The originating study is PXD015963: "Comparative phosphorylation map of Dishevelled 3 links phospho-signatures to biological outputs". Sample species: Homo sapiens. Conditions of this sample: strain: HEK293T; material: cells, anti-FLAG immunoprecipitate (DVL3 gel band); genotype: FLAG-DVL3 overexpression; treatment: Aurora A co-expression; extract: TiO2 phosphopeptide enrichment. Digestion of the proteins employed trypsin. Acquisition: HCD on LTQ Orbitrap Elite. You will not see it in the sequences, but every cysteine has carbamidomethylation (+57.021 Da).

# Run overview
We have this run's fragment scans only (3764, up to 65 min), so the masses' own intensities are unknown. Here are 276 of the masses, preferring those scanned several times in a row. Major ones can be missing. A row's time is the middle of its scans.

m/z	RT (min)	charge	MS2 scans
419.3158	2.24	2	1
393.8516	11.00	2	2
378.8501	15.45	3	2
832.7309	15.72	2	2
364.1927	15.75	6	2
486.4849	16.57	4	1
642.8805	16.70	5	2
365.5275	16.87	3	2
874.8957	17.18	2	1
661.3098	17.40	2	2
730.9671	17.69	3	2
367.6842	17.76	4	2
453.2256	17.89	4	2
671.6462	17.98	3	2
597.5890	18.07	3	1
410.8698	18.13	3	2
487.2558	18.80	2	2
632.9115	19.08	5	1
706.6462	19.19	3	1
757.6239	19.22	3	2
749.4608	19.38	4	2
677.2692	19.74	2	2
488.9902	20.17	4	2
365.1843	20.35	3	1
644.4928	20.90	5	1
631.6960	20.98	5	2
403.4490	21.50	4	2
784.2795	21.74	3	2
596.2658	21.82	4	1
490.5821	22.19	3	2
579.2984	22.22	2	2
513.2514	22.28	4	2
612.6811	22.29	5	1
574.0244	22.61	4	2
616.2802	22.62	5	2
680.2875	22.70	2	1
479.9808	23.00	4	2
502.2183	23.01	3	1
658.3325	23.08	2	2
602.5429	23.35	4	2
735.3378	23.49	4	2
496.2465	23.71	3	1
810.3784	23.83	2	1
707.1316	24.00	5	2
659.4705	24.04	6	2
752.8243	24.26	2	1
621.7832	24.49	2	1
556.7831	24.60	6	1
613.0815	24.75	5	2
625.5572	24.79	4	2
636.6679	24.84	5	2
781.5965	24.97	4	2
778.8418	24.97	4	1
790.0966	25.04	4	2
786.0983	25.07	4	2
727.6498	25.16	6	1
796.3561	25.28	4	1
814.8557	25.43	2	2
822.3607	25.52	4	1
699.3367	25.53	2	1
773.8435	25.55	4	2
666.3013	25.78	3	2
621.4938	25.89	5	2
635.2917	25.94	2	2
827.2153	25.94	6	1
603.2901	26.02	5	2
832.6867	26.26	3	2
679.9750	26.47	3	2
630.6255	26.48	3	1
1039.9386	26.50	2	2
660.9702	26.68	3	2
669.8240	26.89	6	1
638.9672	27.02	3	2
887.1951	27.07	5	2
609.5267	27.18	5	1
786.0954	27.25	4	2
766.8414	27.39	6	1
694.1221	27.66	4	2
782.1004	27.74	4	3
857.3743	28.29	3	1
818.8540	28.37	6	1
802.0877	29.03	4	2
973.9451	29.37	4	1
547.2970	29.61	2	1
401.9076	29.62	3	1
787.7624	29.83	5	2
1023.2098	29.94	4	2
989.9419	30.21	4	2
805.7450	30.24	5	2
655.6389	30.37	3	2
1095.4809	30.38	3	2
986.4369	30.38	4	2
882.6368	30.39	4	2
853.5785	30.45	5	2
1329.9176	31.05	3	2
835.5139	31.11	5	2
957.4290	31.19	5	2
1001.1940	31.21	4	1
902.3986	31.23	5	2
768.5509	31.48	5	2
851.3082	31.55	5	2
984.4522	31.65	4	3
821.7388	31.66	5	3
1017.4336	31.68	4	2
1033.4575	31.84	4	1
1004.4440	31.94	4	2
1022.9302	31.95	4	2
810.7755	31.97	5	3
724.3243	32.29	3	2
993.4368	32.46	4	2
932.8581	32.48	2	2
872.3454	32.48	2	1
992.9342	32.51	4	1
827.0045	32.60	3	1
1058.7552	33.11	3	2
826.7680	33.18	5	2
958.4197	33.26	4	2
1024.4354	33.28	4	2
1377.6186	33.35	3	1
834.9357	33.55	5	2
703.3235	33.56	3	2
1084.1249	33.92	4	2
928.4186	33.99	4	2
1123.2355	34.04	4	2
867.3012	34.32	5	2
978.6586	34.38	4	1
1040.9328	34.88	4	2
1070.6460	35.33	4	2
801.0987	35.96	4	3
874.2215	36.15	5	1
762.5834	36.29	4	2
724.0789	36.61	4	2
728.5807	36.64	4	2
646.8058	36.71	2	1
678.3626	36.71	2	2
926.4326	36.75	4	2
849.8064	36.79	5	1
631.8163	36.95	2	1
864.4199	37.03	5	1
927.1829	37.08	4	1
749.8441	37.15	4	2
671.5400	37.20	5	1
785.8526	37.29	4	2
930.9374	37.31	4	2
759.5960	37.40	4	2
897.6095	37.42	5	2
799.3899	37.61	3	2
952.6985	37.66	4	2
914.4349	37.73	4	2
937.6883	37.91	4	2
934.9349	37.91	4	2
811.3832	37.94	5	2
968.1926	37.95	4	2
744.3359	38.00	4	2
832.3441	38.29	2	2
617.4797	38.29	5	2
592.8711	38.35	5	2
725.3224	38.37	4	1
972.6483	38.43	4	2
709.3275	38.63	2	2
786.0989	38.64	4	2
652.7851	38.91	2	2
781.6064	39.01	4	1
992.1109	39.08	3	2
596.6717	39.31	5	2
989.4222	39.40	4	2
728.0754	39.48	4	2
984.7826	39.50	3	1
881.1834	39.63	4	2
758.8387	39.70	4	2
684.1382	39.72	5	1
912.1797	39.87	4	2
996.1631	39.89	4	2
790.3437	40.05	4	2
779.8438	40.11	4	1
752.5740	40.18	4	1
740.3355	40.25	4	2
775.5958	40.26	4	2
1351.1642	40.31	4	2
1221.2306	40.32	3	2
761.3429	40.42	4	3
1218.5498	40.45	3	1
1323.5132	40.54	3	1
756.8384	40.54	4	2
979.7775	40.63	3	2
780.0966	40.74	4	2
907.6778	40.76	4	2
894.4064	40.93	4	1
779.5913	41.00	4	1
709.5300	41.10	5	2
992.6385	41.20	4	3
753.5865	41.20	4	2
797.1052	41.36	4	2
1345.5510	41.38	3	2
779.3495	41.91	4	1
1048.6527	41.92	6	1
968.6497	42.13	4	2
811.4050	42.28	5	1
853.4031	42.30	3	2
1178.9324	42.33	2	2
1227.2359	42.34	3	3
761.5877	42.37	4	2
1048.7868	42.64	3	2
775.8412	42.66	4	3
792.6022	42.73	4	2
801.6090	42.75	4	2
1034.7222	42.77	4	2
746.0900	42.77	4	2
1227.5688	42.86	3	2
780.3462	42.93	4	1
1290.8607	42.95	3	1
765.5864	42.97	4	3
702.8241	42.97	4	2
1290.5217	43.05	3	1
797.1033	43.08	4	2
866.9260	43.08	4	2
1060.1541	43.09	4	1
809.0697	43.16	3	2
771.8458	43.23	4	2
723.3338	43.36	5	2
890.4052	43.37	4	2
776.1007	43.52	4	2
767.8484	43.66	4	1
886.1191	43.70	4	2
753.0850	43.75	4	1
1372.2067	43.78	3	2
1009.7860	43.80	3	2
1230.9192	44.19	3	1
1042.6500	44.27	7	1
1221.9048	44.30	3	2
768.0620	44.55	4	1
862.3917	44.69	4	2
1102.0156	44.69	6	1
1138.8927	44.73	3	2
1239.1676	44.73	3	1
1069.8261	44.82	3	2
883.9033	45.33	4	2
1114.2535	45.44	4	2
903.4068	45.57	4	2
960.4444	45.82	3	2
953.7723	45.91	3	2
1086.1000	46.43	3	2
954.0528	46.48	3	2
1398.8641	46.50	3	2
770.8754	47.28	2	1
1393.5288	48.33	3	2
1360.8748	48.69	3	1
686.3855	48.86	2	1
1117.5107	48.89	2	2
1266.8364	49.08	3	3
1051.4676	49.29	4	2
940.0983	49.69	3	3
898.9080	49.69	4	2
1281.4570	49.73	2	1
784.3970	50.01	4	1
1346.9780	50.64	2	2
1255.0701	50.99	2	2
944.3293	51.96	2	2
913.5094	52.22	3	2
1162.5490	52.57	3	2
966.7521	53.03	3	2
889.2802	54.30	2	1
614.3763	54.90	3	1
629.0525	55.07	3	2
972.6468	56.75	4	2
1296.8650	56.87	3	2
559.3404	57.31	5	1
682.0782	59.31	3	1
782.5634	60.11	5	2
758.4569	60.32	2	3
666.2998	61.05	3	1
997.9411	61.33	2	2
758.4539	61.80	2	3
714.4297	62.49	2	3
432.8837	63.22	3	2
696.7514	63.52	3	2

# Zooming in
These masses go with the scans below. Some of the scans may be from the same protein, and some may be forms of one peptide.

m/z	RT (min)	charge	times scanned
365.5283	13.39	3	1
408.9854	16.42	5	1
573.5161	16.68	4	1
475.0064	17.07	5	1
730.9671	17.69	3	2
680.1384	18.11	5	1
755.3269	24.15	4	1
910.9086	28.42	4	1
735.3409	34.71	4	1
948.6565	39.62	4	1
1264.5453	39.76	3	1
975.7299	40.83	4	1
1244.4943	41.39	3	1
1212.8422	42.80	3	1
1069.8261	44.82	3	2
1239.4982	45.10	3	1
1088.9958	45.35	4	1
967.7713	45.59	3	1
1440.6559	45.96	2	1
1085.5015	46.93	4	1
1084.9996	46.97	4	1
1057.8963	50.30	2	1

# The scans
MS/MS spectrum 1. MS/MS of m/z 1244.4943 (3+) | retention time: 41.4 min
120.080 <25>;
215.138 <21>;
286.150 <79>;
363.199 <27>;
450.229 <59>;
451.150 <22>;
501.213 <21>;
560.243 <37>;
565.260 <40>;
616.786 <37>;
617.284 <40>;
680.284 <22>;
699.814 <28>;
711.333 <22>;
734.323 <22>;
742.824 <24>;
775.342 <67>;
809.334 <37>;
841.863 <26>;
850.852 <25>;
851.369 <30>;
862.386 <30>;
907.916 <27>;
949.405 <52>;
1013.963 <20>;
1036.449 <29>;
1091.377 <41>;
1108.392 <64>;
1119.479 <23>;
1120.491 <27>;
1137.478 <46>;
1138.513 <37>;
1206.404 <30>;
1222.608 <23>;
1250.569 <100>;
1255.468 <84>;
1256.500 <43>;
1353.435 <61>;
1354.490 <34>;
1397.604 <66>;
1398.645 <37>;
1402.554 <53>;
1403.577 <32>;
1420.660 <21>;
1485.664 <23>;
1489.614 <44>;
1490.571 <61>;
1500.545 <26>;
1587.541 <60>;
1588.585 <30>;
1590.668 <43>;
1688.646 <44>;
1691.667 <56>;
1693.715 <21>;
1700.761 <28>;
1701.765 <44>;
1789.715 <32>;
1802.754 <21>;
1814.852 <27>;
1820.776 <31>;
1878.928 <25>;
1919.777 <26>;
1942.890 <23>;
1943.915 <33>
Assignment: REPGGYDSSSTLM(+15.99)SSELETTSFFDS(+79.97)DEDDSTSR (confidence 99%)
Annotated peaks: 120.08 (imm(F)); 215.14 (internal-TL); 286.15 (b2); 363.20 (y3); 450.23 (y4); 451.15 (internal-M(+15.99)SSE); 560.24 (b11-H2O++); 565.26 (y5); 616.79 (b12-H2O++); 617.28 (b12-NH3++); 680.28 (y6); 742.82 (b14++); 775.34 (b7); 809.33 (y7); 841.86 (b16-H2O++); 850.85 (b16++); 949.41 (b9); 1036.45 (b10); 1108.39 (y10-H3PO4); 1119.48 (b11-H2O); 1120.49 (b11-H2O 13C); 1137.48 (b11); 1250.57 (b12); 1255.47 (y11-H3PO4); 1353.44 (y11); 1397.60 (b13); 1402.55 (y12-H3PO4); 1500.55 (y12); 1587.54 (y13); 1691.67 (y15-H3PO4)

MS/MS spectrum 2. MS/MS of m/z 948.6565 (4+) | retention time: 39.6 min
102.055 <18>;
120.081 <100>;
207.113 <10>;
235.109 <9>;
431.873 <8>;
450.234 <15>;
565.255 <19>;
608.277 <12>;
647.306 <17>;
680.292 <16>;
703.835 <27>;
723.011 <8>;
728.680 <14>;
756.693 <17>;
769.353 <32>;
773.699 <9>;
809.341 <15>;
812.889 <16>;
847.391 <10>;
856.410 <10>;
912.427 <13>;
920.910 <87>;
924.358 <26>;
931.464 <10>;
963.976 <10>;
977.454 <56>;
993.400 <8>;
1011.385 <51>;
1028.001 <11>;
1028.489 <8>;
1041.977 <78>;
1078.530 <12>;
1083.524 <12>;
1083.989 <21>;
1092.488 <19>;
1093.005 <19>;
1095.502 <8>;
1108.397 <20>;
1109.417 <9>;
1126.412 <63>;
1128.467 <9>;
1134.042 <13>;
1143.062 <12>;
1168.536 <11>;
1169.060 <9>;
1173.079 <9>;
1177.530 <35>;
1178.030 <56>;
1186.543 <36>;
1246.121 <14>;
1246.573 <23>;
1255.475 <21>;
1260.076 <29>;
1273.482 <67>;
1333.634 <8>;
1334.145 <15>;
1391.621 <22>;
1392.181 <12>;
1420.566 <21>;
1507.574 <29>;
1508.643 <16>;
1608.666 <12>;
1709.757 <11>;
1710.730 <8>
Compared with scan 1, the neutral mass is about 60.14 Da heavier. Shared peaks include that scan's y4, y5, y6 and y7.
Assignment: RREPGGYDSSSTLMSSELETTSFFDSDEDDSTSR (confidence 99%)
Annotated peaks: 102.06 (imm(E)); 120.08 (imm(F)); 207.11 (internal-SF-CO); 235.11 (internal-SF); 431.87 (b12+++); 450.23 (y4); 565.26 (y5); 647.31 (b12++); 680.29 (y6); 703.84 (b13++); 728.68 (b20+++); 769.35 (b14++); 809.34 (y7); 812.89 (b15++); 847.39 (b16-H2O++); 920.91 (b17++); 924.36 (y8); 977.45 (b18++); 1011.39 (y9); 1041.98 (b19++); 1083.99 (b20-NH3++); 1092.49 (b20++); 1108.40 (y10-H2O); 1126.41 (y10); 1177.53 (b22-H2O++); 1178.03 (b22-NH3++); 1186.54 (b22++); 1255.48 (y11-H2O); 1260.08 (b23++); 1273.48 (y11); 1420.57 (y12); 1507.57 (y13)

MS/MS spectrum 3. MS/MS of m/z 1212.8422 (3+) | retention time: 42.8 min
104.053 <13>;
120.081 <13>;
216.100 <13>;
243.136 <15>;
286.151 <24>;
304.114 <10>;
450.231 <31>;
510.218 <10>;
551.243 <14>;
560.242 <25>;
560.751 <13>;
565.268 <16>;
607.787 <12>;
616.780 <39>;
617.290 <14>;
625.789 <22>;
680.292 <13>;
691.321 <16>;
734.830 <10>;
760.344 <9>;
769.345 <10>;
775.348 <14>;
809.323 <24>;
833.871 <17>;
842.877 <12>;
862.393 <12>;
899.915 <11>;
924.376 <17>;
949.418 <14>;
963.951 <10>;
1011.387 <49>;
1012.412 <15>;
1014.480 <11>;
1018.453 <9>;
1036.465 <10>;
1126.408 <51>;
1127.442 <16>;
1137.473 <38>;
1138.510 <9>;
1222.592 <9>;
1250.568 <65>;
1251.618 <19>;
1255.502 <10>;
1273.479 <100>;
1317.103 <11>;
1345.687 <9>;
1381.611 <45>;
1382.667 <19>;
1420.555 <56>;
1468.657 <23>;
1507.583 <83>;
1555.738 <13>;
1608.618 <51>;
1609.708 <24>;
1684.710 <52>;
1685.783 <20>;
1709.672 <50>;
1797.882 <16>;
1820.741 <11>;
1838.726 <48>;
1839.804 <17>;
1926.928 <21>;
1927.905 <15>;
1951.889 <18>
Assignment: REPGGYDSSSTLMSSELETTSFFDSDEDDSTSR isolated at M+1 (confidence 99%)
Annotated peaks: 104.05 (imm(M)); 120.08 (imm(F)); 243.14 (internal-EL); 286.15 (b2); 304.11 (internal-SSE); 450.23 (y4); 560.24 (b11-H2O++); 565.27 (y5); 616.78 (b12-H2O++); 625.79 (b12++); 680.29 (y6); 734.83 (b14++); 769.35 (b15-H2O++); 775.35 (b7); 809.32 (y7); 949.42 (b9); 1011.39 (y9); 1126.41 (y10); 1137.47 (b11); 1250.57 (b12); 1273.48 (y11); 1381.61 (b13); 1420.56 (y12); 1468.66 (b14); 1507.58 (y13); 1608.62 (y14); 1684.71 (b16); 1709.67 (y15); 1820.74 (y16-H2O); 1838.73 (y16)

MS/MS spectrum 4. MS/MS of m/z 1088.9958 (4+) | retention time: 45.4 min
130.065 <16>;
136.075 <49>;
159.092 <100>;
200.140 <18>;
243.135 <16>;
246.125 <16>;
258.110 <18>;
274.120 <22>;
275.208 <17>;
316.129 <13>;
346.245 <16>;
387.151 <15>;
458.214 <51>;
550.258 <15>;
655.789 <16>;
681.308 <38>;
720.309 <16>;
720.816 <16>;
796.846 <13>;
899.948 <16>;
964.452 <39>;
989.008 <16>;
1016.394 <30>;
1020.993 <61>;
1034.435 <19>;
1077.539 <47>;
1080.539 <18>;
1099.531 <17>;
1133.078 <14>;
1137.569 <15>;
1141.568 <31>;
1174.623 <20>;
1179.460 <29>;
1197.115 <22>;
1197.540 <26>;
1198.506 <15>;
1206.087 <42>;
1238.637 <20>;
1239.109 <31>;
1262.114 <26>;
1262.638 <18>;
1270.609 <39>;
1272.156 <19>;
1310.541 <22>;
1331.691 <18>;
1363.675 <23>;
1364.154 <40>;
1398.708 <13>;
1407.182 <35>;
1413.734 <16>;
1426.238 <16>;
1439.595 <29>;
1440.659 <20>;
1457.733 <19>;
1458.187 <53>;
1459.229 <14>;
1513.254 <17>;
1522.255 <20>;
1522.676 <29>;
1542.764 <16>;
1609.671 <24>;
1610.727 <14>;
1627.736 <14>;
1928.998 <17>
Assignment: DWRPGS(+79.97)PGTYLETSWEEQLLEQQEYLEKEM(+15.99)EEAKK (confidence 85%)
Annotated peaks: 136.08 (imm(Y)); 159.09 (imm(W)); 200.14 (internal-AK); 243.14 (internal-LE); 258.11 (internal-EQ); 274.12 (a2); 275.21 (y2); 316.13 (internal-WE); 346.25 (y3); 387.15 (internal-EEQ); 458.21 (b3); 550.26 (b10-H3PO4++); 655.79 (b11++); 681.31 (b6-H3PO4); 720.31 (b12++); 720.82 (b12++ 13C); 964.45 (y15++); 1016.39 (b9-H2O); 1020.99 (y16++); 1077.54 (y17++); 1141.57 (y18++); 1179.46 (b10-H2O); 1206.09 (y19++); 1270.61 (y20++); 1439.60 (b12); 1609.67 (b14-H2O)

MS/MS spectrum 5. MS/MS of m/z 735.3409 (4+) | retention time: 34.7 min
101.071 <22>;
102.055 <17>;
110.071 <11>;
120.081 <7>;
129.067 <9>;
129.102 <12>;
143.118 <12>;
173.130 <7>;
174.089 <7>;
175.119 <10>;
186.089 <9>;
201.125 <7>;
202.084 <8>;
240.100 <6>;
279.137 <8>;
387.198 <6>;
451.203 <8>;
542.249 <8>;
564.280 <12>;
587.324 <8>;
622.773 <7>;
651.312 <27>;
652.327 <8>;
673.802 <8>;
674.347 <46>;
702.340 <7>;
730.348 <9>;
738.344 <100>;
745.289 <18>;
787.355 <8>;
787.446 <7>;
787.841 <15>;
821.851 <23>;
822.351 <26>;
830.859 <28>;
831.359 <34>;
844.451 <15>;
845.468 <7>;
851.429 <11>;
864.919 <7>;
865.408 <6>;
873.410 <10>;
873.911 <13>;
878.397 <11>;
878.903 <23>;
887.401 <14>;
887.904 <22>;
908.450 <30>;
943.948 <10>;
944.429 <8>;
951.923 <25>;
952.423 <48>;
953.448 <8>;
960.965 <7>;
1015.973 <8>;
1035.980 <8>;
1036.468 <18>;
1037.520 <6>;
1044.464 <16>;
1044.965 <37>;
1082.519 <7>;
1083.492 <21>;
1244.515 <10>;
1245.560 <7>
Assignment: NSFSGHDPQHHTIDSLEQGISSLM(+15.99)ER (confidence 99%)
Annotated peaks: 101.07 (imm(Q)); 102.06 (imm(E)); 110.07 (imm(H)); 120.08 (imm(F)); 173.13 (internal-SL-CO); 174.09 (a2); 175.12 (y1); 186.09 (internal-QG); 201.13 (internal-SL); 202.08 (b2); 387.20 (y3-CH4SO); 451.20 (y3); 564.28 (y4); 651.31 (y5); 674.35 (y6-CH4SO); 738.34 (y6); 745.29 (b7); 821.85 (b15-H2O++); 822.35 (b15-NH3++); 830.86 (b15++); 831.36 (b15++ 13C); 844.45 (y8-CH4SO); 851.43 (y7); 878.40 (b16-H2O++); 878.90 (b16-H2O++ 13C); 887.40 (b16++); 887.90 (b16++ 13C); 908.45 (y8); 951.92 (b17++); 952.42 (b17++ 13C); 1044.46 (b19++); 1044.97 (b19++ 13C); 1244.52 (b11)

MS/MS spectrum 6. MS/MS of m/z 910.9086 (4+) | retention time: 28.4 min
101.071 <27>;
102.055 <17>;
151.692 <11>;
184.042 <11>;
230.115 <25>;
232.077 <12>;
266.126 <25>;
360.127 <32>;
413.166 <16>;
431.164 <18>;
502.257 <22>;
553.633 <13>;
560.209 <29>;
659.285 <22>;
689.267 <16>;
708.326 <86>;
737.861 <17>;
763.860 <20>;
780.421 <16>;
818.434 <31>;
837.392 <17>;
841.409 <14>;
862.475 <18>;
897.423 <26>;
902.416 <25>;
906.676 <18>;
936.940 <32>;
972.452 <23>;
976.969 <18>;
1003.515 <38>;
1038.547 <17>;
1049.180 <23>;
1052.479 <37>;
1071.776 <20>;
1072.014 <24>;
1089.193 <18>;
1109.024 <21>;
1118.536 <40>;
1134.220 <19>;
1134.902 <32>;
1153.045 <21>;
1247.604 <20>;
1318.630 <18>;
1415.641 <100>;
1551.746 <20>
Assignment: QTM(+15.99)AEVFEKEQSICAAEEQPAEDGQGETNKNR (confidence 60%)
Annotated peaks: 101.07 (a1); 102.06 (imm(E)); 230.12 (b2); 360.13 (b3-NH3); 431.16 (b4-NH3); 502.26 (y9++); 560.21 (b5-NH3); 659.29 (b6-NH3); 708.33 (y13++); 763.86 (y14-NH3++); 818.43 (y7); 906.68 (parent-NH3++++); 936.94 (y17++); 972.45 (y18++); 1003.52 (y9); 1052.48 (y19++); 1109.02 (y20++); 1118.54 (y10); 1318.63 (y12); 1415.64 (y13)

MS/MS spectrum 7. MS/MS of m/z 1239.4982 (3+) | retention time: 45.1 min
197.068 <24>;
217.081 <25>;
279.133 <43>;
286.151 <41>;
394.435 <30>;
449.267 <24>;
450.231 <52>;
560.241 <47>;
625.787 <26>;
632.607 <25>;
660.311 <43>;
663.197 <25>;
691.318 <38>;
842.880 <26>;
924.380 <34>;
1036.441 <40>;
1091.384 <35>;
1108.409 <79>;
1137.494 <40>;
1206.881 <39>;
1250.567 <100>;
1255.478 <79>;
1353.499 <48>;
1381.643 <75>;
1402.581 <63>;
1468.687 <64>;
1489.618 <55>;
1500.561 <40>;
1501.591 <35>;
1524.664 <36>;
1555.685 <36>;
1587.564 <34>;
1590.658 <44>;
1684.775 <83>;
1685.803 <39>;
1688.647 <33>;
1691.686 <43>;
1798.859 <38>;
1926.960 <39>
Assignment: REPGGYDSSSTLMSSELETTSFFDS(+79.97)DEDDSTSR isolated at M+1 (confidence 85%)
Annotated peaks: 217.08 (internal-SE); 286.15 (b2); 450.23 (y4); 560.24 (b11-H2O++); 625.79 (b12++); 660.31 (b6); 691.32 (b13++); 842.88 (b16++); 1036.44 (b10); 1108.41 (y10-H3PO4); 1137.49 (b11); 1250.57 (b12); 1255.48 (y11-H3PO4); 1555.69 (b15); 1587.56 (y13); 1590.66 (y14-H3PO4); 1691.69 (y15-H3PO4)

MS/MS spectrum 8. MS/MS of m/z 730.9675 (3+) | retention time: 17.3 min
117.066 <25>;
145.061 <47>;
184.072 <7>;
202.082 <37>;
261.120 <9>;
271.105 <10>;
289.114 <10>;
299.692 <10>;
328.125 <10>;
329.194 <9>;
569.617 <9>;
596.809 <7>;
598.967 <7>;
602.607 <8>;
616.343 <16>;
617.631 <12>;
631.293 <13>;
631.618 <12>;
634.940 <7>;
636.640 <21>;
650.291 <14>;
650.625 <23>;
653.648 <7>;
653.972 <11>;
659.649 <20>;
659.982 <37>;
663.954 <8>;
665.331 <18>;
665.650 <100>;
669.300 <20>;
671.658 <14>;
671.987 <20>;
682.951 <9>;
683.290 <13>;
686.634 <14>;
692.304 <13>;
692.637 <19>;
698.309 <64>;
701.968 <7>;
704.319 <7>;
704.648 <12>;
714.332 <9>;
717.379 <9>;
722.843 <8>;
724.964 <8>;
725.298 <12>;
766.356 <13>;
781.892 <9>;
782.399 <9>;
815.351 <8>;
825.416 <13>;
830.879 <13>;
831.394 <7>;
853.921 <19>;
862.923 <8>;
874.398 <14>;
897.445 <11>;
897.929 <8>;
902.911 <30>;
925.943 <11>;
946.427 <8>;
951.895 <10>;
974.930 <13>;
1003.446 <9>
Assignment: SGGSGSESDHTTRS(+79.97)S(+79.97)LRGPR (confidence 25%); SGGSGSESDHT(+79.97)TRSS(+79.97)LRGPR (confidence 20%); SGGSGSESDHTT(+79.97)RSS(+79.97)LRGPR (confidence 15%); SGGSGSESDHT(+79.97)TRS(+79.97)SLRGPR (confidence 15%)
Annotated peaks for the first candidate: 117.07 (a2); 145.06 (b2); 184.07 (b3-H2O); 202.08 (b3); 261.12 (a4); 271.11 (b4-H2O); 289.11 (b4); 299.69 (y5++); 328.13 (b5-H2O); 329.19 (y3); 665.33 (y11-H3PO4++); 682.95 (y18+++); 683.29 (y18+++ 13C); 698.31 (parent-H3PO4+++); 722.84 (y12-H3PO4++); 724.96 (parent-H2O+++); 725.30 (parent-NH3+++); 766.36 (y13-H3PO4++); 815.35 (y13++); 830.88 (y14-H3PO4++); 874.40 (y15-H3PO4++); 902.91 (y16-H3PO4++); 946.43 (y17-H3PO4++); 951.90 (y16++); 974.93 (y18-H3PO4++); 1003.45 (y19-H3PO4++)

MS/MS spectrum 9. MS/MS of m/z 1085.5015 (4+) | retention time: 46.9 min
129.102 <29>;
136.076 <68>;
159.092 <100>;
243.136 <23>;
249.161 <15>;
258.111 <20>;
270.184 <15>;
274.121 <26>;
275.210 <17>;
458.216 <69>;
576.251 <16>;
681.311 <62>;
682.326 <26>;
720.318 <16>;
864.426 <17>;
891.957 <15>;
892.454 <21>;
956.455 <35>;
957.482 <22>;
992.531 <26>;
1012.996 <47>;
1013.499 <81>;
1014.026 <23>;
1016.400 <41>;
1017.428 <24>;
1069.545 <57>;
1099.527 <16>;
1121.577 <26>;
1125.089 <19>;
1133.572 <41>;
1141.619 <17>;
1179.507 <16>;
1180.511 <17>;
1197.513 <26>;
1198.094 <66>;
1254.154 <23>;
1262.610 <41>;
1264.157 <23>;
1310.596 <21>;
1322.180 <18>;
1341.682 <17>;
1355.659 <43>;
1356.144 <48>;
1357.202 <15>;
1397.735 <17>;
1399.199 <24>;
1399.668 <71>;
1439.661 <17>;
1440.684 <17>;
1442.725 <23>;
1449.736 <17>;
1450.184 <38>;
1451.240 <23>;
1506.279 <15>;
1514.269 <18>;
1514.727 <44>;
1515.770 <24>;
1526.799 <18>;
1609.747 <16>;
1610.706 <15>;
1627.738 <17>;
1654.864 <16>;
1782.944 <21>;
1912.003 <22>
Assignment: DWRPGS(+79.97)PGTYLETSWEEQLLEQQEYLEKEMEEAKK isolated at M+2 (confidence 90%)
Annotated peaks: 129.10 (y1-H2O); 136.08 (imm(Y)); 159.09 (imm(W)); 274.12 (a2); 275.21 (y2); 458.22 (b3); 681.31 (b6-H3PO4); 864.43 (y7); 956.46 (y15++); 1013.00 (y16++); 1013.50 (y16++ 13C); 1016.40 (b9-H2O); 1069.55 (y17++); 1133.57 (y18++); 1198.09 (y19++); 1262.61 (y20++); 1355.66 (y21++); 1440.68 (y23-H2O++)

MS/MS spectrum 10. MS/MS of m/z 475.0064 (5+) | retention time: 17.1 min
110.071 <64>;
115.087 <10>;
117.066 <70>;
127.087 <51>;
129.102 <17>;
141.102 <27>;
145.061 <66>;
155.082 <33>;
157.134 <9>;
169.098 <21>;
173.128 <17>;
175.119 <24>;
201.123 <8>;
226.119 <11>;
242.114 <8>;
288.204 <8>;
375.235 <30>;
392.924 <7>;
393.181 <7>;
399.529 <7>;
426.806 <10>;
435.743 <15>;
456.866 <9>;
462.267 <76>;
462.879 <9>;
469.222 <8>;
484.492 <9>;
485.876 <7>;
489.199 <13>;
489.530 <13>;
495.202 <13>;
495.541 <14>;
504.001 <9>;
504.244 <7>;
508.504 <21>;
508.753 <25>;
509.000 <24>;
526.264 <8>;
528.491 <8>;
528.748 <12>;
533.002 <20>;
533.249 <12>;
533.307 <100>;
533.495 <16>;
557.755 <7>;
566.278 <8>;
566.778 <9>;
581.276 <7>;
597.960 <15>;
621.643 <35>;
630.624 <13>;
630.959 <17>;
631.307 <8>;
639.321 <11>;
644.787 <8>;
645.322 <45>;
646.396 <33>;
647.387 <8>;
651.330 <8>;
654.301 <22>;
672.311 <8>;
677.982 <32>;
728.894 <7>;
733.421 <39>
Assignment: SGPAAS(+79.97)EHS(+79.97)HRSHHSLASSLR (confidence 45%); SGPAAS(+79.97)EHSHRS(+79.97)HHSLASSLR (confidence 30%); SGPAASEHS(+79.97)HRS(+79.97)HHSLASSLR (confidence 25%)
Annotated peaks for the first candidate: 110.07 (imm(H)); 117.07 (a2); 127.09 (internal-GP-CO); 141.10 (internal-PA-CO); 145.06 (b2); 155.08 (internal-GP); 169.10 (internal-PA); 173.13 (internal-SL-CO); 175.12 (y1); 201.12 (internal-SL); 226.12 (internal-GPA); 242.11 (b3); 288.20 (y2); 375.24 (y3); 435.74 (y8++); 462.27 (y4); 533.31 (y5); 733.42 (y7)

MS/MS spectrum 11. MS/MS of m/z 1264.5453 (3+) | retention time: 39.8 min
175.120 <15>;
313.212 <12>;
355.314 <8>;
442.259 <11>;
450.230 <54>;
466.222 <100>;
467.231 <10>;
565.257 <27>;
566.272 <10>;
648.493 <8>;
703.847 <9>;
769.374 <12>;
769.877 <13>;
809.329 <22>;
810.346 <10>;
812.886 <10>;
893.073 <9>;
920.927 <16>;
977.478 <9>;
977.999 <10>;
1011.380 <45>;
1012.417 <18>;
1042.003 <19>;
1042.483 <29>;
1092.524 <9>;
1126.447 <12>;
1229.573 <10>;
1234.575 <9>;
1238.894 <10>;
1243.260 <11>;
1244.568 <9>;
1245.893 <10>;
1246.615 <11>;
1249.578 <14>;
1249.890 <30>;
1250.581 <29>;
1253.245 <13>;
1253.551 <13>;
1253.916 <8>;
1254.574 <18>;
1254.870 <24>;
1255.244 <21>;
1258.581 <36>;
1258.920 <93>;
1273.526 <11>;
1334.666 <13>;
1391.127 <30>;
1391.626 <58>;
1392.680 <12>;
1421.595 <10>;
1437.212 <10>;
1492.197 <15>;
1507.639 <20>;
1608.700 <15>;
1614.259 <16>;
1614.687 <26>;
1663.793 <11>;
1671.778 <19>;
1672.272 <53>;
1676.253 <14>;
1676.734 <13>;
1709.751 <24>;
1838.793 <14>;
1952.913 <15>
The same neutral mass as scan 2, in a different charge state and at about the same time. The peaks in common include scan 2's b13++, b15++, b17++, y4, y5, y7 and y9.
Assignment: RREPGGYDSSSTLMSSELETTSFFDSDEDDSTSR (confidence 90%)
Annotated peaks: 175.12 (y1); 313.21 (b2); 442.26 (b3); 450.23 (y4); 466.22 (b8++); 565.26 (y5); 703.85 (b13++); 769.37 (b14++); 769.88 (b14++ 13C); 809.33 (y7); 812.89 (b15++); 920.93 (b17++); 1011.38 (y9); 1092.52 (b20++); 1391.13 (b25++); 1391.63 (b25++ 13C)

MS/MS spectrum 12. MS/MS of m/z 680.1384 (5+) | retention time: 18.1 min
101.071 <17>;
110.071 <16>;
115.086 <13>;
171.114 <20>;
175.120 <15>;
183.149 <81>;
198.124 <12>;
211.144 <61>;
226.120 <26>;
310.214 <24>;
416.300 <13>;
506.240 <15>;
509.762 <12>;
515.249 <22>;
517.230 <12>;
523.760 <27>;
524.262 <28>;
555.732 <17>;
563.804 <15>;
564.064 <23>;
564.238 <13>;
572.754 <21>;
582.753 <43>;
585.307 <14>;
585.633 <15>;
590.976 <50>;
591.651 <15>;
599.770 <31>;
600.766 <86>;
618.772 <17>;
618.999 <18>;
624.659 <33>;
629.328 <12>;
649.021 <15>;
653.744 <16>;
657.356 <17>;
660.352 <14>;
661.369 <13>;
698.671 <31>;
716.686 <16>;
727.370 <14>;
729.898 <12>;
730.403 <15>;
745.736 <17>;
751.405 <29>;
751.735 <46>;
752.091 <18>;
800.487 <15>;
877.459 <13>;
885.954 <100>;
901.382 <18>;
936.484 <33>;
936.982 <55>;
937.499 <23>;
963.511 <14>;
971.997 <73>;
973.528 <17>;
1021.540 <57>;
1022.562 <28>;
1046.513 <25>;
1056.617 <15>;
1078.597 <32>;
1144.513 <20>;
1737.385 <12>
Assignment: GSAS(+79.97)PHKSSPQPLVATPSQHHQQQQQQIKR isolated at M+1 (confidence 50%); GSASPHKSS(+79.97)PQPLVATPSQHHQQQQQQIKR isolated at M+1 (confidence 20%); GS(+79.97)ASPHKSSPQPLVATPSQHHQQQQQQIKR isolated at M+1 (confidence 10%); GSASPHKS(+79.97)SPQPLVATPSQHHQQQQQQIKR isolated at M+1 (confidence 5%)
Annotated peaks for the first candidate: 101.07 (imm(Q)); 110.07 (imm(H)); 175.12 (y1); 310.21 (internal-PLV); 416.30 (y3); 523.76 (b11-H3PO4++); 524.26 (b11-H3PO4++ 13C); 564.24 (b11-NH3++); 590.98 (y14+++); 624.66 (y15+++); 660.35 (parent-H3PO4^5); 661.37 (y10++); 729.90 (y11++); 730.40 (y11++ 13C); 751.41 (y19+++); 751.74 (y19+++ 13C); 800.49 (y6); 877.46 (y14-NH3++); 885.95 (y14++); 936.48 (y15++); 936.98 (y15++ 13C); 972.00 (y16++); 1021.54 (y17++); 1046.51 (b11-H3PO4)

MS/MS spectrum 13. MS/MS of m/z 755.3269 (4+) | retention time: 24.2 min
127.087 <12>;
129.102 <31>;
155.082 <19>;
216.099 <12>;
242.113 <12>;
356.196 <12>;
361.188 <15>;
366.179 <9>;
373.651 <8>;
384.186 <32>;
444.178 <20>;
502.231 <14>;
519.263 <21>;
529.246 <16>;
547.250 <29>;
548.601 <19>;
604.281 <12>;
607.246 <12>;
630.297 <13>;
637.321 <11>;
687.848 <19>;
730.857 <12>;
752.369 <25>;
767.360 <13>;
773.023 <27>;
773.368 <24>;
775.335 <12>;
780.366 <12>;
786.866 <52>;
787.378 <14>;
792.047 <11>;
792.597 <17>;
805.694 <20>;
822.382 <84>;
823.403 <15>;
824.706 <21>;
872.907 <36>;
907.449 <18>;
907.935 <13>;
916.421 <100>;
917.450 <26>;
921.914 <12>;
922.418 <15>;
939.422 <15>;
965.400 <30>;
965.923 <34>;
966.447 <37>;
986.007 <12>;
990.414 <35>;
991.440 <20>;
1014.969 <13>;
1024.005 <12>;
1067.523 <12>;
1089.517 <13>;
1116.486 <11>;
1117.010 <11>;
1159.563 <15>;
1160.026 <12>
Assignment: TGGPAYGPSSDVSTAS(+79.97)ETESEKREEPNR (confidence 85%)
Annotated peaks: 127.09 (internal-GP-CO); 155.08 (internal-GP); 216.10 (b3); 242.11 (internal-GPS); 356.20 (a5); 366.18 (b5-H2O); 384.19 (b5); 519.26 (a6); 529.25 (b6-H2O); 547.25 (b6); 604.28 (b7); 637.32 (y10++); 687.85 (y11++); 752.37 (y12++); 786.87 (y13-H3PO4++); 805.69 (y21+++); 822.38 (y14-H3PO4++); 824.71 (y22+++); 872.91 (y15-H3PO4++); 916.42 (y16-H3PO4++); 921.91 (y15++); 922.42 (y15++ 13C); 965.40 (y16++); 990.41 (b11); 1014.97 (y17++)

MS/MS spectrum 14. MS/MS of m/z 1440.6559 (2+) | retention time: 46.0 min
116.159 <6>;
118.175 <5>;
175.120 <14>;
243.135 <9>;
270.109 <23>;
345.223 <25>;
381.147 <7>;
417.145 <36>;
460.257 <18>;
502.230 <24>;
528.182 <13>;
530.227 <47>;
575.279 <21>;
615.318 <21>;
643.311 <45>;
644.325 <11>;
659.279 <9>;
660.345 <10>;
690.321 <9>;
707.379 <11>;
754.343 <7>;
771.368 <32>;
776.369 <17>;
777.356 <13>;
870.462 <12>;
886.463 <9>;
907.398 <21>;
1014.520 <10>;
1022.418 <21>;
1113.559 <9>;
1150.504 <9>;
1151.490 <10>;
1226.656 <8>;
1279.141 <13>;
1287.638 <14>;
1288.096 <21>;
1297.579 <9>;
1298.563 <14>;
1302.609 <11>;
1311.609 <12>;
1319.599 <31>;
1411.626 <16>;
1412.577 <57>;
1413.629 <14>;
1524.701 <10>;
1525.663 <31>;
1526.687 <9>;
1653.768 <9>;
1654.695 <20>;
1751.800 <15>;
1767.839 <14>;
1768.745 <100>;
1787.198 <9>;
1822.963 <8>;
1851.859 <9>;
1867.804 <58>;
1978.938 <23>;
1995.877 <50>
Assignment: IEPGDM(+15.99)LLQVNEINFEN(+0.98)MSNDDAVR (confidence 95%)
Annotated peaks: 175.12 (y1); 243.14 (b2); 270.11 (internal-PGD); 345.22 (y3); 417.15 (internal-PGDM(+15.99)); 460.26 (y4); 530.23 (internal-PGDM(+15.99)L); 575.28 (y5); 643.31 (internal-PGDM(+15.99)LL); 659.28 (b6); 754.34 (b7-H2O); 907.40 (y8); 1022.42 (y9); 1319.60 (y23++); 1412.58 (y12); 1525.66 (y13); 1654.70 (y14); 1768.75 (y15); 1867.80 (y16); 1995.88 (y17)

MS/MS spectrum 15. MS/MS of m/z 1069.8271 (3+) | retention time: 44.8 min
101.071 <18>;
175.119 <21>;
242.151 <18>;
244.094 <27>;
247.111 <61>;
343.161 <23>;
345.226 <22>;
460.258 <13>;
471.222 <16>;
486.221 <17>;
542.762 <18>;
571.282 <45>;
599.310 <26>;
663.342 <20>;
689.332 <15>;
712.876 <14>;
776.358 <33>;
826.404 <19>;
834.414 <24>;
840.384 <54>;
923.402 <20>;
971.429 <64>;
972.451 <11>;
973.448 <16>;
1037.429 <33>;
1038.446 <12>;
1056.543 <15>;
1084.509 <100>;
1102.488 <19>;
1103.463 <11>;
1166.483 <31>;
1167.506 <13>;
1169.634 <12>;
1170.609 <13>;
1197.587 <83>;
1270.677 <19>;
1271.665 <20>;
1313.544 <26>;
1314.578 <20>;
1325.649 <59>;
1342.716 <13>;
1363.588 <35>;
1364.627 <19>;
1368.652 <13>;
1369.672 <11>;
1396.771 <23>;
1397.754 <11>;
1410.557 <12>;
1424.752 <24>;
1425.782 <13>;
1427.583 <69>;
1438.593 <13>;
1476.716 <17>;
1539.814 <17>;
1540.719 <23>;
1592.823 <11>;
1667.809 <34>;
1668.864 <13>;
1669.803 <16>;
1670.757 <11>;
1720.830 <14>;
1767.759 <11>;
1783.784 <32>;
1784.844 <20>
Against scan 14, this peptide measures about 327.16 Da heavier. The peaks in common include that scan's y1, y3 and y4.
Assignment: DGRIEPGDMLLQVNEINFENM(+15.99)SNDDAVR (confidence 99%)
Annotated peaks: 101.07 (imm(Q)); 175.12 (y1); 242.15 (internal-LQ); 244.09 (internal-NE); 343.16 (internal-VNE); 345.23 (y3); 460.26 (y4); 471.22 (internal-QVNE); 486.22 (b9++); 542.76 (b10++); 571.28 (b5); 599.31 (b11++); 663.34 (b12++); 689.33 (y6); 712.88 (b13++); 776.36 (y7); 834.41 (b15++); 840.38 (b8); 923.40 (y8); 971.43 (b9); 1037.43 (y9); 1084.51 (b10); 1102.49 (y10-CH4SO); 1166.48 (y10); 1197.59 (b11); 1313.54 (y11); 1325.65 (b12); 1363.59 (y12-CH4SO); 1410.56 (y12-NH3); 1424.75 (b13); 1427.58 (y12); 1667.81 (b15); 1783.78 (y15)

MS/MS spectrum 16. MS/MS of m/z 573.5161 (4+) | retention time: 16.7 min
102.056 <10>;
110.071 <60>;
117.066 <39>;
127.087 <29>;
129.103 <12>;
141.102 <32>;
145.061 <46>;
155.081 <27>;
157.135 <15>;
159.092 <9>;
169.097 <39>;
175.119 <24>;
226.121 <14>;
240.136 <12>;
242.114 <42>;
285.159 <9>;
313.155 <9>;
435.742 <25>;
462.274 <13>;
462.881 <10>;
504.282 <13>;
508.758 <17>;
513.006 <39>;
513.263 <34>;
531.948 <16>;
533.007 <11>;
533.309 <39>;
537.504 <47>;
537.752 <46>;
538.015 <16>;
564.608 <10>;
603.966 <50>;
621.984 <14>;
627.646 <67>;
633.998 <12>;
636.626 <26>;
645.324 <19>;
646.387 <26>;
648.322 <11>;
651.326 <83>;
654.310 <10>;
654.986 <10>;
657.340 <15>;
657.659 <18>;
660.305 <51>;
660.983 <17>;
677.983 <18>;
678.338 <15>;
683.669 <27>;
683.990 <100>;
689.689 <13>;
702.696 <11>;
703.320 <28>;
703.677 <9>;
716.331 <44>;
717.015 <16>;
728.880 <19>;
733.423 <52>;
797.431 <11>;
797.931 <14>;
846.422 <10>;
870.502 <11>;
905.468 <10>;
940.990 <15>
Assignment: SGPAASEHS(+79.97)HRSHHSLASSLR (confidence 50%); SGPAASEHSHRS(+79.97)HHSLASSLR (confidence 35%); SGPAAS(+79.97)EHSHRSHHSLASSLR (confidence 10%)
Annotated peaks for the first candidate: 102.06 (imm(E)); 110.07 (imm(H)); 117.07 (a2); 145.06 (b2); 175.12 (y1); 226.12 (internal-GPA); 240.14 (internal-PAA); 242.11 (b3); 285.16 (a4); 313.16 (b4); 435.74 (y8++); 462.27 (y4); 504.28 (y9++); 533.31 (y5); 537.50 (y19++++); 537.75 (y19++++ 13C); 564.61 (y14+++); 636.63 (y16+++); 646.39 (y6); 660.31 (y17+++); 683.99 (y18+++); 716.33 (y19+++); 728.88 (y13-H3PO4++); 733.42 (y7)

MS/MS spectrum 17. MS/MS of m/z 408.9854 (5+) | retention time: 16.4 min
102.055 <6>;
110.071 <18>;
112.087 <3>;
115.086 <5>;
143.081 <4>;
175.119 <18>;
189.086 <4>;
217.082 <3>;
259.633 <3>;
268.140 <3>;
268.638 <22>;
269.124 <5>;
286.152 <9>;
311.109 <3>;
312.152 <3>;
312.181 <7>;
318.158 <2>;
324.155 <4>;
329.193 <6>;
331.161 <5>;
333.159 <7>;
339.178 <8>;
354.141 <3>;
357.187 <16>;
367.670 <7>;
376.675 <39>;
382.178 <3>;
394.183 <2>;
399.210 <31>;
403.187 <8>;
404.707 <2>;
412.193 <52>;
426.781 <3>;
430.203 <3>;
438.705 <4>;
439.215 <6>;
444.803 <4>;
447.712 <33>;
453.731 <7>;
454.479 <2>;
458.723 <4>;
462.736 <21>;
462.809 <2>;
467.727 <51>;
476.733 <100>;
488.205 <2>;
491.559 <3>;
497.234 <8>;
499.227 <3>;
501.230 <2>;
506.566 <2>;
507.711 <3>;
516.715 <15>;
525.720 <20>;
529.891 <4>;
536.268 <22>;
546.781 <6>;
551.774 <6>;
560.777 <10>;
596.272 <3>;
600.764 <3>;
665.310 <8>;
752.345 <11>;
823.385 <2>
Assignment: ERAPS(+79.97)ERSGPAASEHSHR (confidence 75%); ERAPSERS(+79.97)GPAASEHSHR (confidence 25%)
Annotated peaks for the first candidate: 102.06 (a1); 110.07 (imm(H)); 112.09 (imm(R-NH3)); 115.09 (internal-AA-CO); 143.08 (internal-AA); 175.12 (y1); 189.09 (internal-SE-CO); 217.08 (internal-SE); 259.63 (y4-H2O++); 268.14 (b2-H2O); 268.64 (y4++); 269.12 (b2-NH3); 286.15 (b2); 312.18 (y2); 324.16 (y5-H2O++); 329.19 (a3); 331.16 (y9+++); 333.16 (y5++); 339.18 (b3-H2O); 354.14 (internal-SEH); 357.19 (b3); 367.67 (y6-H2O++); 376.68 (y6++); 399.21 (y3); 403.19 (y7-H2O++); 404.71 (b7-H3PO4++); 412.19 (y7++); 430.20 (internal-ERSG); 438.71 (y8-H2O++); 447.71 (y8++); 476.73 (b9-H3PO4++); 488.21 (b8-H2O++); 516.72 (b9-H2O++); 525.72 (b9++); 529.89 (y14+++); 536.27 (y4); 560.78 (b11-H3PO4++); 600.76 (b11-H2O++); 665.31 (y5); 752.35 (y6); 823.39 (y7)

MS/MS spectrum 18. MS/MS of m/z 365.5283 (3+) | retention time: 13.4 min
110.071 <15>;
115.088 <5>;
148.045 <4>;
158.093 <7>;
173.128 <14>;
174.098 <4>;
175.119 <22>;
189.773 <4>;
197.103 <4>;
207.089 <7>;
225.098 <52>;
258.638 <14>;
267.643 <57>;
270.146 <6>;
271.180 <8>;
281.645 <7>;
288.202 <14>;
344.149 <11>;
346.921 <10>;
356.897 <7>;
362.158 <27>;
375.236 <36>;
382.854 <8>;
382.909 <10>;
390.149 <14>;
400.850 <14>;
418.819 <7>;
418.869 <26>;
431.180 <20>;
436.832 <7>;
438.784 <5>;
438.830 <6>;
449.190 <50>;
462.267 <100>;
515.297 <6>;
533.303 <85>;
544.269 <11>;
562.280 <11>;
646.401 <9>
Assignment: SHHSLASSLR (confidence 99%)
Annotated peaks: 110.07 (imm(H)); 158.09 (y1-NH3); 175.12 (y1); 197.10 (a2); 207.09 (b2-H2O); 225.10 (b2); 271.18 (y2-NH3); 281.65 (b5++); 288.20 (y2); 344.15 (b3-H2O); 362.16 (b3); 375.24 (y3); 431.18 (b4-H2O); 449.19 (b4); 462.27 (y4); 515.30 (y5-H2O); 533.30 (y5); 544.27 (b5-H2O); 562.28 (b5)

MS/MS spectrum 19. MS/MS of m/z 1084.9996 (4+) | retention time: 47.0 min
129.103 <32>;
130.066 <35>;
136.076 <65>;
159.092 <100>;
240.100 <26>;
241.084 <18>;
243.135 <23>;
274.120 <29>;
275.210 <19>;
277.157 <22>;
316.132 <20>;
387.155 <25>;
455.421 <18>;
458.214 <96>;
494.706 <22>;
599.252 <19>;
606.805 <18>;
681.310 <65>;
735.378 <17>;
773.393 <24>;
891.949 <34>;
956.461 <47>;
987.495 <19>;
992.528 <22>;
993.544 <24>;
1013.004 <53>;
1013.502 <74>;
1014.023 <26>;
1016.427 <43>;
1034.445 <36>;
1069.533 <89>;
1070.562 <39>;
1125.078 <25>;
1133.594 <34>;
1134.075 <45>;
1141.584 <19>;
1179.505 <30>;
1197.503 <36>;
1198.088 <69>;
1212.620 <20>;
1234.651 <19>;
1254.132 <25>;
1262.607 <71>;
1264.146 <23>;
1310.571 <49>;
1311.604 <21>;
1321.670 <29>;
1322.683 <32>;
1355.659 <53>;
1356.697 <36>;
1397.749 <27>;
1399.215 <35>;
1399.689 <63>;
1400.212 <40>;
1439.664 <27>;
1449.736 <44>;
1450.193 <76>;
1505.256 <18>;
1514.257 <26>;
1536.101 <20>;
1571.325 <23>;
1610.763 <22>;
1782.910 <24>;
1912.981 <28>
Relative to scan 4, this peptide measures about 15.98 Da lighter. Shared peaks include that scan's b3 and y2. Shifted by that mass, divided by the ion's charge: that scan's y15++ to 956.46, y16++ to 1013.00, y17++ to 1069.53, y18++ to 1133.59, y19++ to 1198.09.
Assignment: DWRPGS(+79.97)PGTYLETSWEEQLLEQQEYLEKEMEEAKK (confidence 80%); DWRPGSPGTY(+79.97)LETSWEEQLLEQQEYLEKEMEEAKK (confidence 5%)
Annotated peaks for the first candidate: 129.10 (y1-H2O); 136.08 (imm(Y)); 159.09 (imm(W)); 274.12 (a2); 275.21 (y2); 387.16 (internal-EEQ); 458.21 (b3); 599.25 (b10++); 606.81 (b11-H3PO4++); 681.31 (b6-H3PO4); 735.38 (y6); 891.95 (y14++); 956.46 (y15++); 992.53 (y8); 1013.00 (y16++); 1013.50 (y16++ 13C); 1069.53 (y17++); 1125.08 (y18-NH3++); 1133.59 (y18++); 1197.50 (b10); 1198.09 (y19++); 1234.65 (y10); 1262.61 (y20++); 1310.57 (b11); 1355.66 (y21++)

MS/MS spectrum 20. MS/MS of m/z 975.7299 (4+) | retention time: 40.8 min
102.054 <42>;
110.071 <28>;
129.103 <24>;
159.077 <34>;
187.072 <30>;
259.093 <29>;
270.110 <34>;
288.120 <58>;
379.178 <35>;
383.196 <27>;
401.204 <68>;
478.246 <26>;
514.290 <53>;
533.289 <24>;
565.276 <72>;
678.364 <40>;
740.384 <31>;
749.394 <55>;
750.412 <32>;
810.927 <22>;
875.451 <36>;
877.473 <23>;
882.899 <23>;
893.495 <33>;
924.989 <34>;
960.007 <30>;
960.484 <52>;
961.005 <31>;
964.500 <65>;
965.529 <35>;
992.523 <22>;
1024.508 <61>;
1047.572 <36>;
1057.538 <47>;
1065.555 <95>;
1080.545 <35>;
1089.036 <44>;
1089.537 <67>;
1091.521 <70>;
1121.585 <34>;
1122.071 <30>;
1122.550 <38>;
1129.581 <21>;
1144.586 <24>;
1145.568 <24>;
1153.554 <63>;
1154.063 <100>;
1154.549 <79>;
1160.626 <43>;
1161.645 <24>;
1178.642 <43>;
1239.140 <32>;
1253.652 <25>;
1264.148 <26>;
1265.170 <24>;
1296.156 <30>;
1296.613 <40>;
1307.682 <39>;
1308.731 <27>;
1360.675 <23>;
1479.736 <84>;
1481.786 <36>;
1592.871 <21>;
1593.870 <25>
Assignment: DATLLIHEATLEDGLEEEAVEKTHSTTSQAISVGM(+15.99)R isolated at M+2 (confidence 98%)
Annotated peaks: 102.05 (imm(E)); 110.07 (imm(H)); 159.08 (a2); 187.07 (b2); 259.09 (internal-EE); 270.11 (b3-H2O); 288.12 (b3); 379.18 (y3); 383.20 (b4-H2O); 401.20 (b4); 478.25 (y4); 514.29 (b5); 533.29 (b10++); 565.28 (y5); 678.36 (y6); 740.38 (b14++); 749.39 (y7); 875.45 (b8-H2O); 877.47 (y8); 964.50 (b9); 1024.51 (y19++); 1065.56 (b10); 1089.04 (y20++); 1089.54 (y20++ 13C); 1153.55 (y21++); 1154.06 (y21++ 13C); 1160.63 (b11-H2O); 1178.64 (b11); 1307.68 (b12); 1479.74 (b14)

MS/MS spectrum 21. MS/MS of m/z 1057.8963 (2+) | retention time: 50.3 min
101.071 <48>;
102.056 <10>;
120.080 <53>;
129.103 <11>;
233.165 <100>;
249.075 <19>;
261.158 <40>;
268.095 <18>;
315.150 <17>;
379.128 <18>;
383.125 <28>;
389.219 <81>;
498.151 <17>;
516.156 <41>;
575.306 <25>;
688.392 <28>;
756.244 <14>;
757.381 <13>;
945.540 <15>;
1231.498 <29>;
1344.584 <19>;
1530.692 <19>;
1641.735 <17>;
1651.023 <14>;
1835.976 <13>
Assignment: FIQWLKEAEEES(+79.97)S(+79.97)EDD (confidence 90%)
Annotated peaks: 101.07 (imm(Q)); 102.06 (imm(E)); 120.08 (imm(F)); 233.17 (a2); 249.08 (y2); 261.16 (b2); 315.15 (internal-QW); 389.22 (b3); 575.31 (b4); 688.39 (b5); 945.54 (b7)

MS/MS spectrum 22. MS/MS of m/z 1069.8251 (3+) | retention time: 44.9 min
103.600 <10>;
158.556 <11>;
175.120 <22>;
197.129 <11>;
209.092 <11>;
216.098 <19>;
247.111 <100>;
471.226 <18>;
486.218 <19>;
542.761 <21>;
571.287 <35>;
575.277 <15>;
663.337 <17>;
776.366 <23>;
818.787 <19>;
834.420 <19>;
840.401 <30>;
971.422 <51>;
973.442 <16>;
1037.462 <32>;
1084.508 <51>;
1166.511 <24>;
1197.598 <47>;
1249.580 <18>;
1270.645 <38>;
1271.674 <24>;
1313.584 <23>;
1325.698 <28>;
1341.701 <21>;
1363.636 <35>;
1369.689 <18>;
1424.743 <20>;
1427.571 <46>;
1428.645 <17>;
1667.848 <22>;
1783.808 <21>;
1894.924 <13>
Same precursor as scan 15 and at about the same time. The peaks in common include that scan's b10++, b11, b12++, b13, b15++, y1, y7 and y12.
Assignment: DGRIEPGDMLLQVNEINFENM(+15.99)SNDDAVR (confidence 90%)
Annotated peaks: 175.12 (y1); 486.22 (b9++); 542.76 (b10++); 571.29 (b5); 575.28 (y5); 663.34 (b12++); 776.37 (y7); 834.42 (b15++); 840.40 (b8); 971.42 (b9); 973.44 (y9-CH4SO); 1084.51 (b10); 1197.60 (b11); 1424.74 (b13); 1427.57 (y12); 1894.92 (b17)

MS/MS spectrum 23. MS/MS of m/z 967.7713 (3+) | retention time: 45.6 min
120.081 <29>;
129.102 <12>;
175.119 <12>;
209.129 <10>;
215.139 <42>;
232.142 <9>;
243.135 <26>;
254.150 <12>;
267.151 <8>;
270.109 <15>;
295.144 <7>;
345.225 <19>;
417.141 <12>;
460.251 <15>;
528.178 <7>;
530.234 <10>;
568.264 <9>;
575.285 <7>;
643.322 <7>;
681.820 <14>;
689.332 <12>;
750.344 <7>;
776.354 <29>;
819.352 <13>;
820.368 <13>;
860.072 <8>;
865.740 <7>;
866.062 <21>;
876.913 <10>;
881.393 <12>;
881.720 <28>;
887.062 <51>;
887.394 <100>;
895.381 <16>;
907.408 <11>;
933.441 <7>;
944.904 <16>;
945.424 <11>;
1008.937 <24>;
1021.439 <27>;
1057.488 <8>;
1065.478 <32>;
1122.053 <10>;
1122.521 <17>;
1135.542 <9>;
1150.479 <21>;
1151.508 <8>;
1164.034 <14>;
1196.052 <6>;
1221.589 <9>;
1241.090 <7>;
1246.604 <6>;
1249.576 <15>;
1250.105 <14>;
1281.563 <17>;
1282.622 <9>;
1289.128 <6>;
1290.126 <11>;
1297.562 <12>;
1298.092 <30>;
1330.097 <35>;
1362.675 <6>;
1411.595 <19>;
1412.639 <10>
Compared with scan 14, this peptide measures about 20.99 Da heavier. Recurring here: scan 14's b2, y1, y3, y4, y5 and y8. Shifted by that mass, divided by the ion's charge: scan 14's y23++ to 1330.10.
Assignment: IEPGDM(+15.99)LLQVNEINFENMSNDDAVR + a sodium ion in place of a proton (+21.982 Da) (site open) (confidence 85%); IEP(+15.99)GDMLLQVNEINFENMSNDDAVR plus a sodium ion in place of a proton (+21.982 Da), site not determined (confidence 5%)
Annotated peaks for the first candidate: 120.08 (imm(F)); 175.12 (y1); 215.14 (a2); 243.14 (b2); 270.11 (internal-PGD); 345.23 (y3); 417.14 (internal-PGDM(+15.99)); 460.25 (y4); 575.29 (y5); 689.33 (y6); 776.35 (y7); 887.06 (y23+++); 887.39 (y23+++ 13C); 895.38 (y15++); 907.41 (y8); 944.90 (y16++); 1008.94 (y17++); 1021.44 (y9); 1065.48 (y18++); 1150.48 (y10); 1249.58 (y22-CH4SO++); 1281.56 (y22++); 1297.56 (y11); 1298.09 (y23-CH4SO++); 1330.10 (y23++); 1411.60 (y12)

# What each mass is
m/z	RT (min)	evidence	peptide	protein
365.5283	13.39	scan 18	SHHSLASSLR	DVL3
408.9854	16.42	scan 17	ERAPS(+79.97)ERSGPAASEHSHR (site uncertain)	DVL3
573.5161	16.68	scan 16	SGPAASEHS(+79.97)HRSHHSLASSLR (site uncertain)	DVL3
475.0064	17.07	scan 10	SGPAAS(+79.97)EHS(+79.97)HRSHHSLASSLR (site uncertain)	DVL3
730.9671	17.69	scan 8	SGGSGSESDHTTRS(+79.97)S(+79.97)LRGPR (only a guess)	DVL3, if the peptide is right
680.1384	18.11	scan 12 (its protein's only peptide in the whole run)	GSAS(+79.97)PHKSSPQPLVATPSQHHQQQQQQIKR isolated at M+1 (site uncertain)	CXXC1 (rests on one peptide)
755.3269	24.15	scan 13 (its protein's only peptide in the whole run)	TGGPAYGPSSDVSTAS(+79.97)ETESEKREEPNR	FXR2 (rests on one peptide)
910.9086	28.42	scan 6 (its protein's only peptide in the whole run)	QTM(+15.99)AEVFEKEQSICAAEEQPAEDGQGETNKNR (uncertain)	SEC63, if the peptide is right (rests on one peptide)
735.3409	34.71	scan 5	NSFSGHDPQHHTIDSLEQGISSLM(+15.99)ER	DIXDC1
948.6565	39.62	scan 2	RREPGGYDSSSTLMSSELETTSFFDSDEDDSTSR	DVL3
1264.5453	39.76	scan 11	RREPGGYDSSSTLMSSELETTSFFDSDEDDSTSR	DVL3
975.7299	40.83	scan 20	DATLLIHEATLEDGLEEEAVEKTHSTTSQAISVGM(+15.99)R isolated at M+2	ELAC2
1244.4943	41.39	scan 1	REPGGYDSSSTLM(+15.99)SSELETTSFFDS(+79.97)DEDDSTSR	DVL3
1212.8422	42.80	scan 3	REPGGYDSSSTLMSSELETTSFFDSDEDDSTSR isolated at M+1	DVL3
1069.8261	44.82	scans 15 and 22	DGRIEPGDMLLQVNEINFENM(+15.99)SNDDAVR	DVL3
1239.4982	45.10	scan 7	REPGGYDSSSTLMSSELETTSFFDS(+79.97)DEDDSTSR isolated at M+1	DVL3
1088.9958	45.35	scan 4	DWRPGS(+79.97)PGTYLETSWEEQLLEQQEYLEKEM(+15.99)EEAKK	DIXDC1
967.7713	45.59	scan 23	IEPGDM(+15.99)LLQVNEINFENMSNDDAVR plus a sodium ion in place of a proton (+21.982 Da), site not determined (site uncertain)	DVL3
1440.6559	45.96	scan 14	IEPGDM(+15.99)LLQVNEINFEN(+0.98)MSNDDAVR	DVL3
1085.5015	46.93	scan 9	DWRPGS(+79.97)PGTYLETSWEEQLLEQQEYLEKEMEEAKK isolated at M+2	DIXDC1
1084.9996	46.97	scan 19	DWRPGS(+79.97)PGTYLETSWEEQLLEQQEYLEKEMEEAKK (site uncertain)	DIXDC1
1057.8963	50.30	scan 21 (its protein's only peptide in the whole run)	FIQWLKEAEEES(+79.97)S(+79.97)EDD	EIF2B5 (rests on one peptide)

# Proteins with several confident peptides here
- Scans 1, 2, 3, 7, 10, 11, 14, 15, 16, 17, 18, 22 and 23: 7 peptides of Segment polarity protein dishevelled homolog DVL-3 (DVL3, Q92997). These scans cover residues 167-200, 290-317 and 618-645 of its 716 residues. Scan 8 may belong here too.
- Scans 4, 5, 9 and 19: 2 peptides of Dixin (DIXDC1, Q155Q3). These scans cover residues 266-300 and 525-550 of its 683 residues.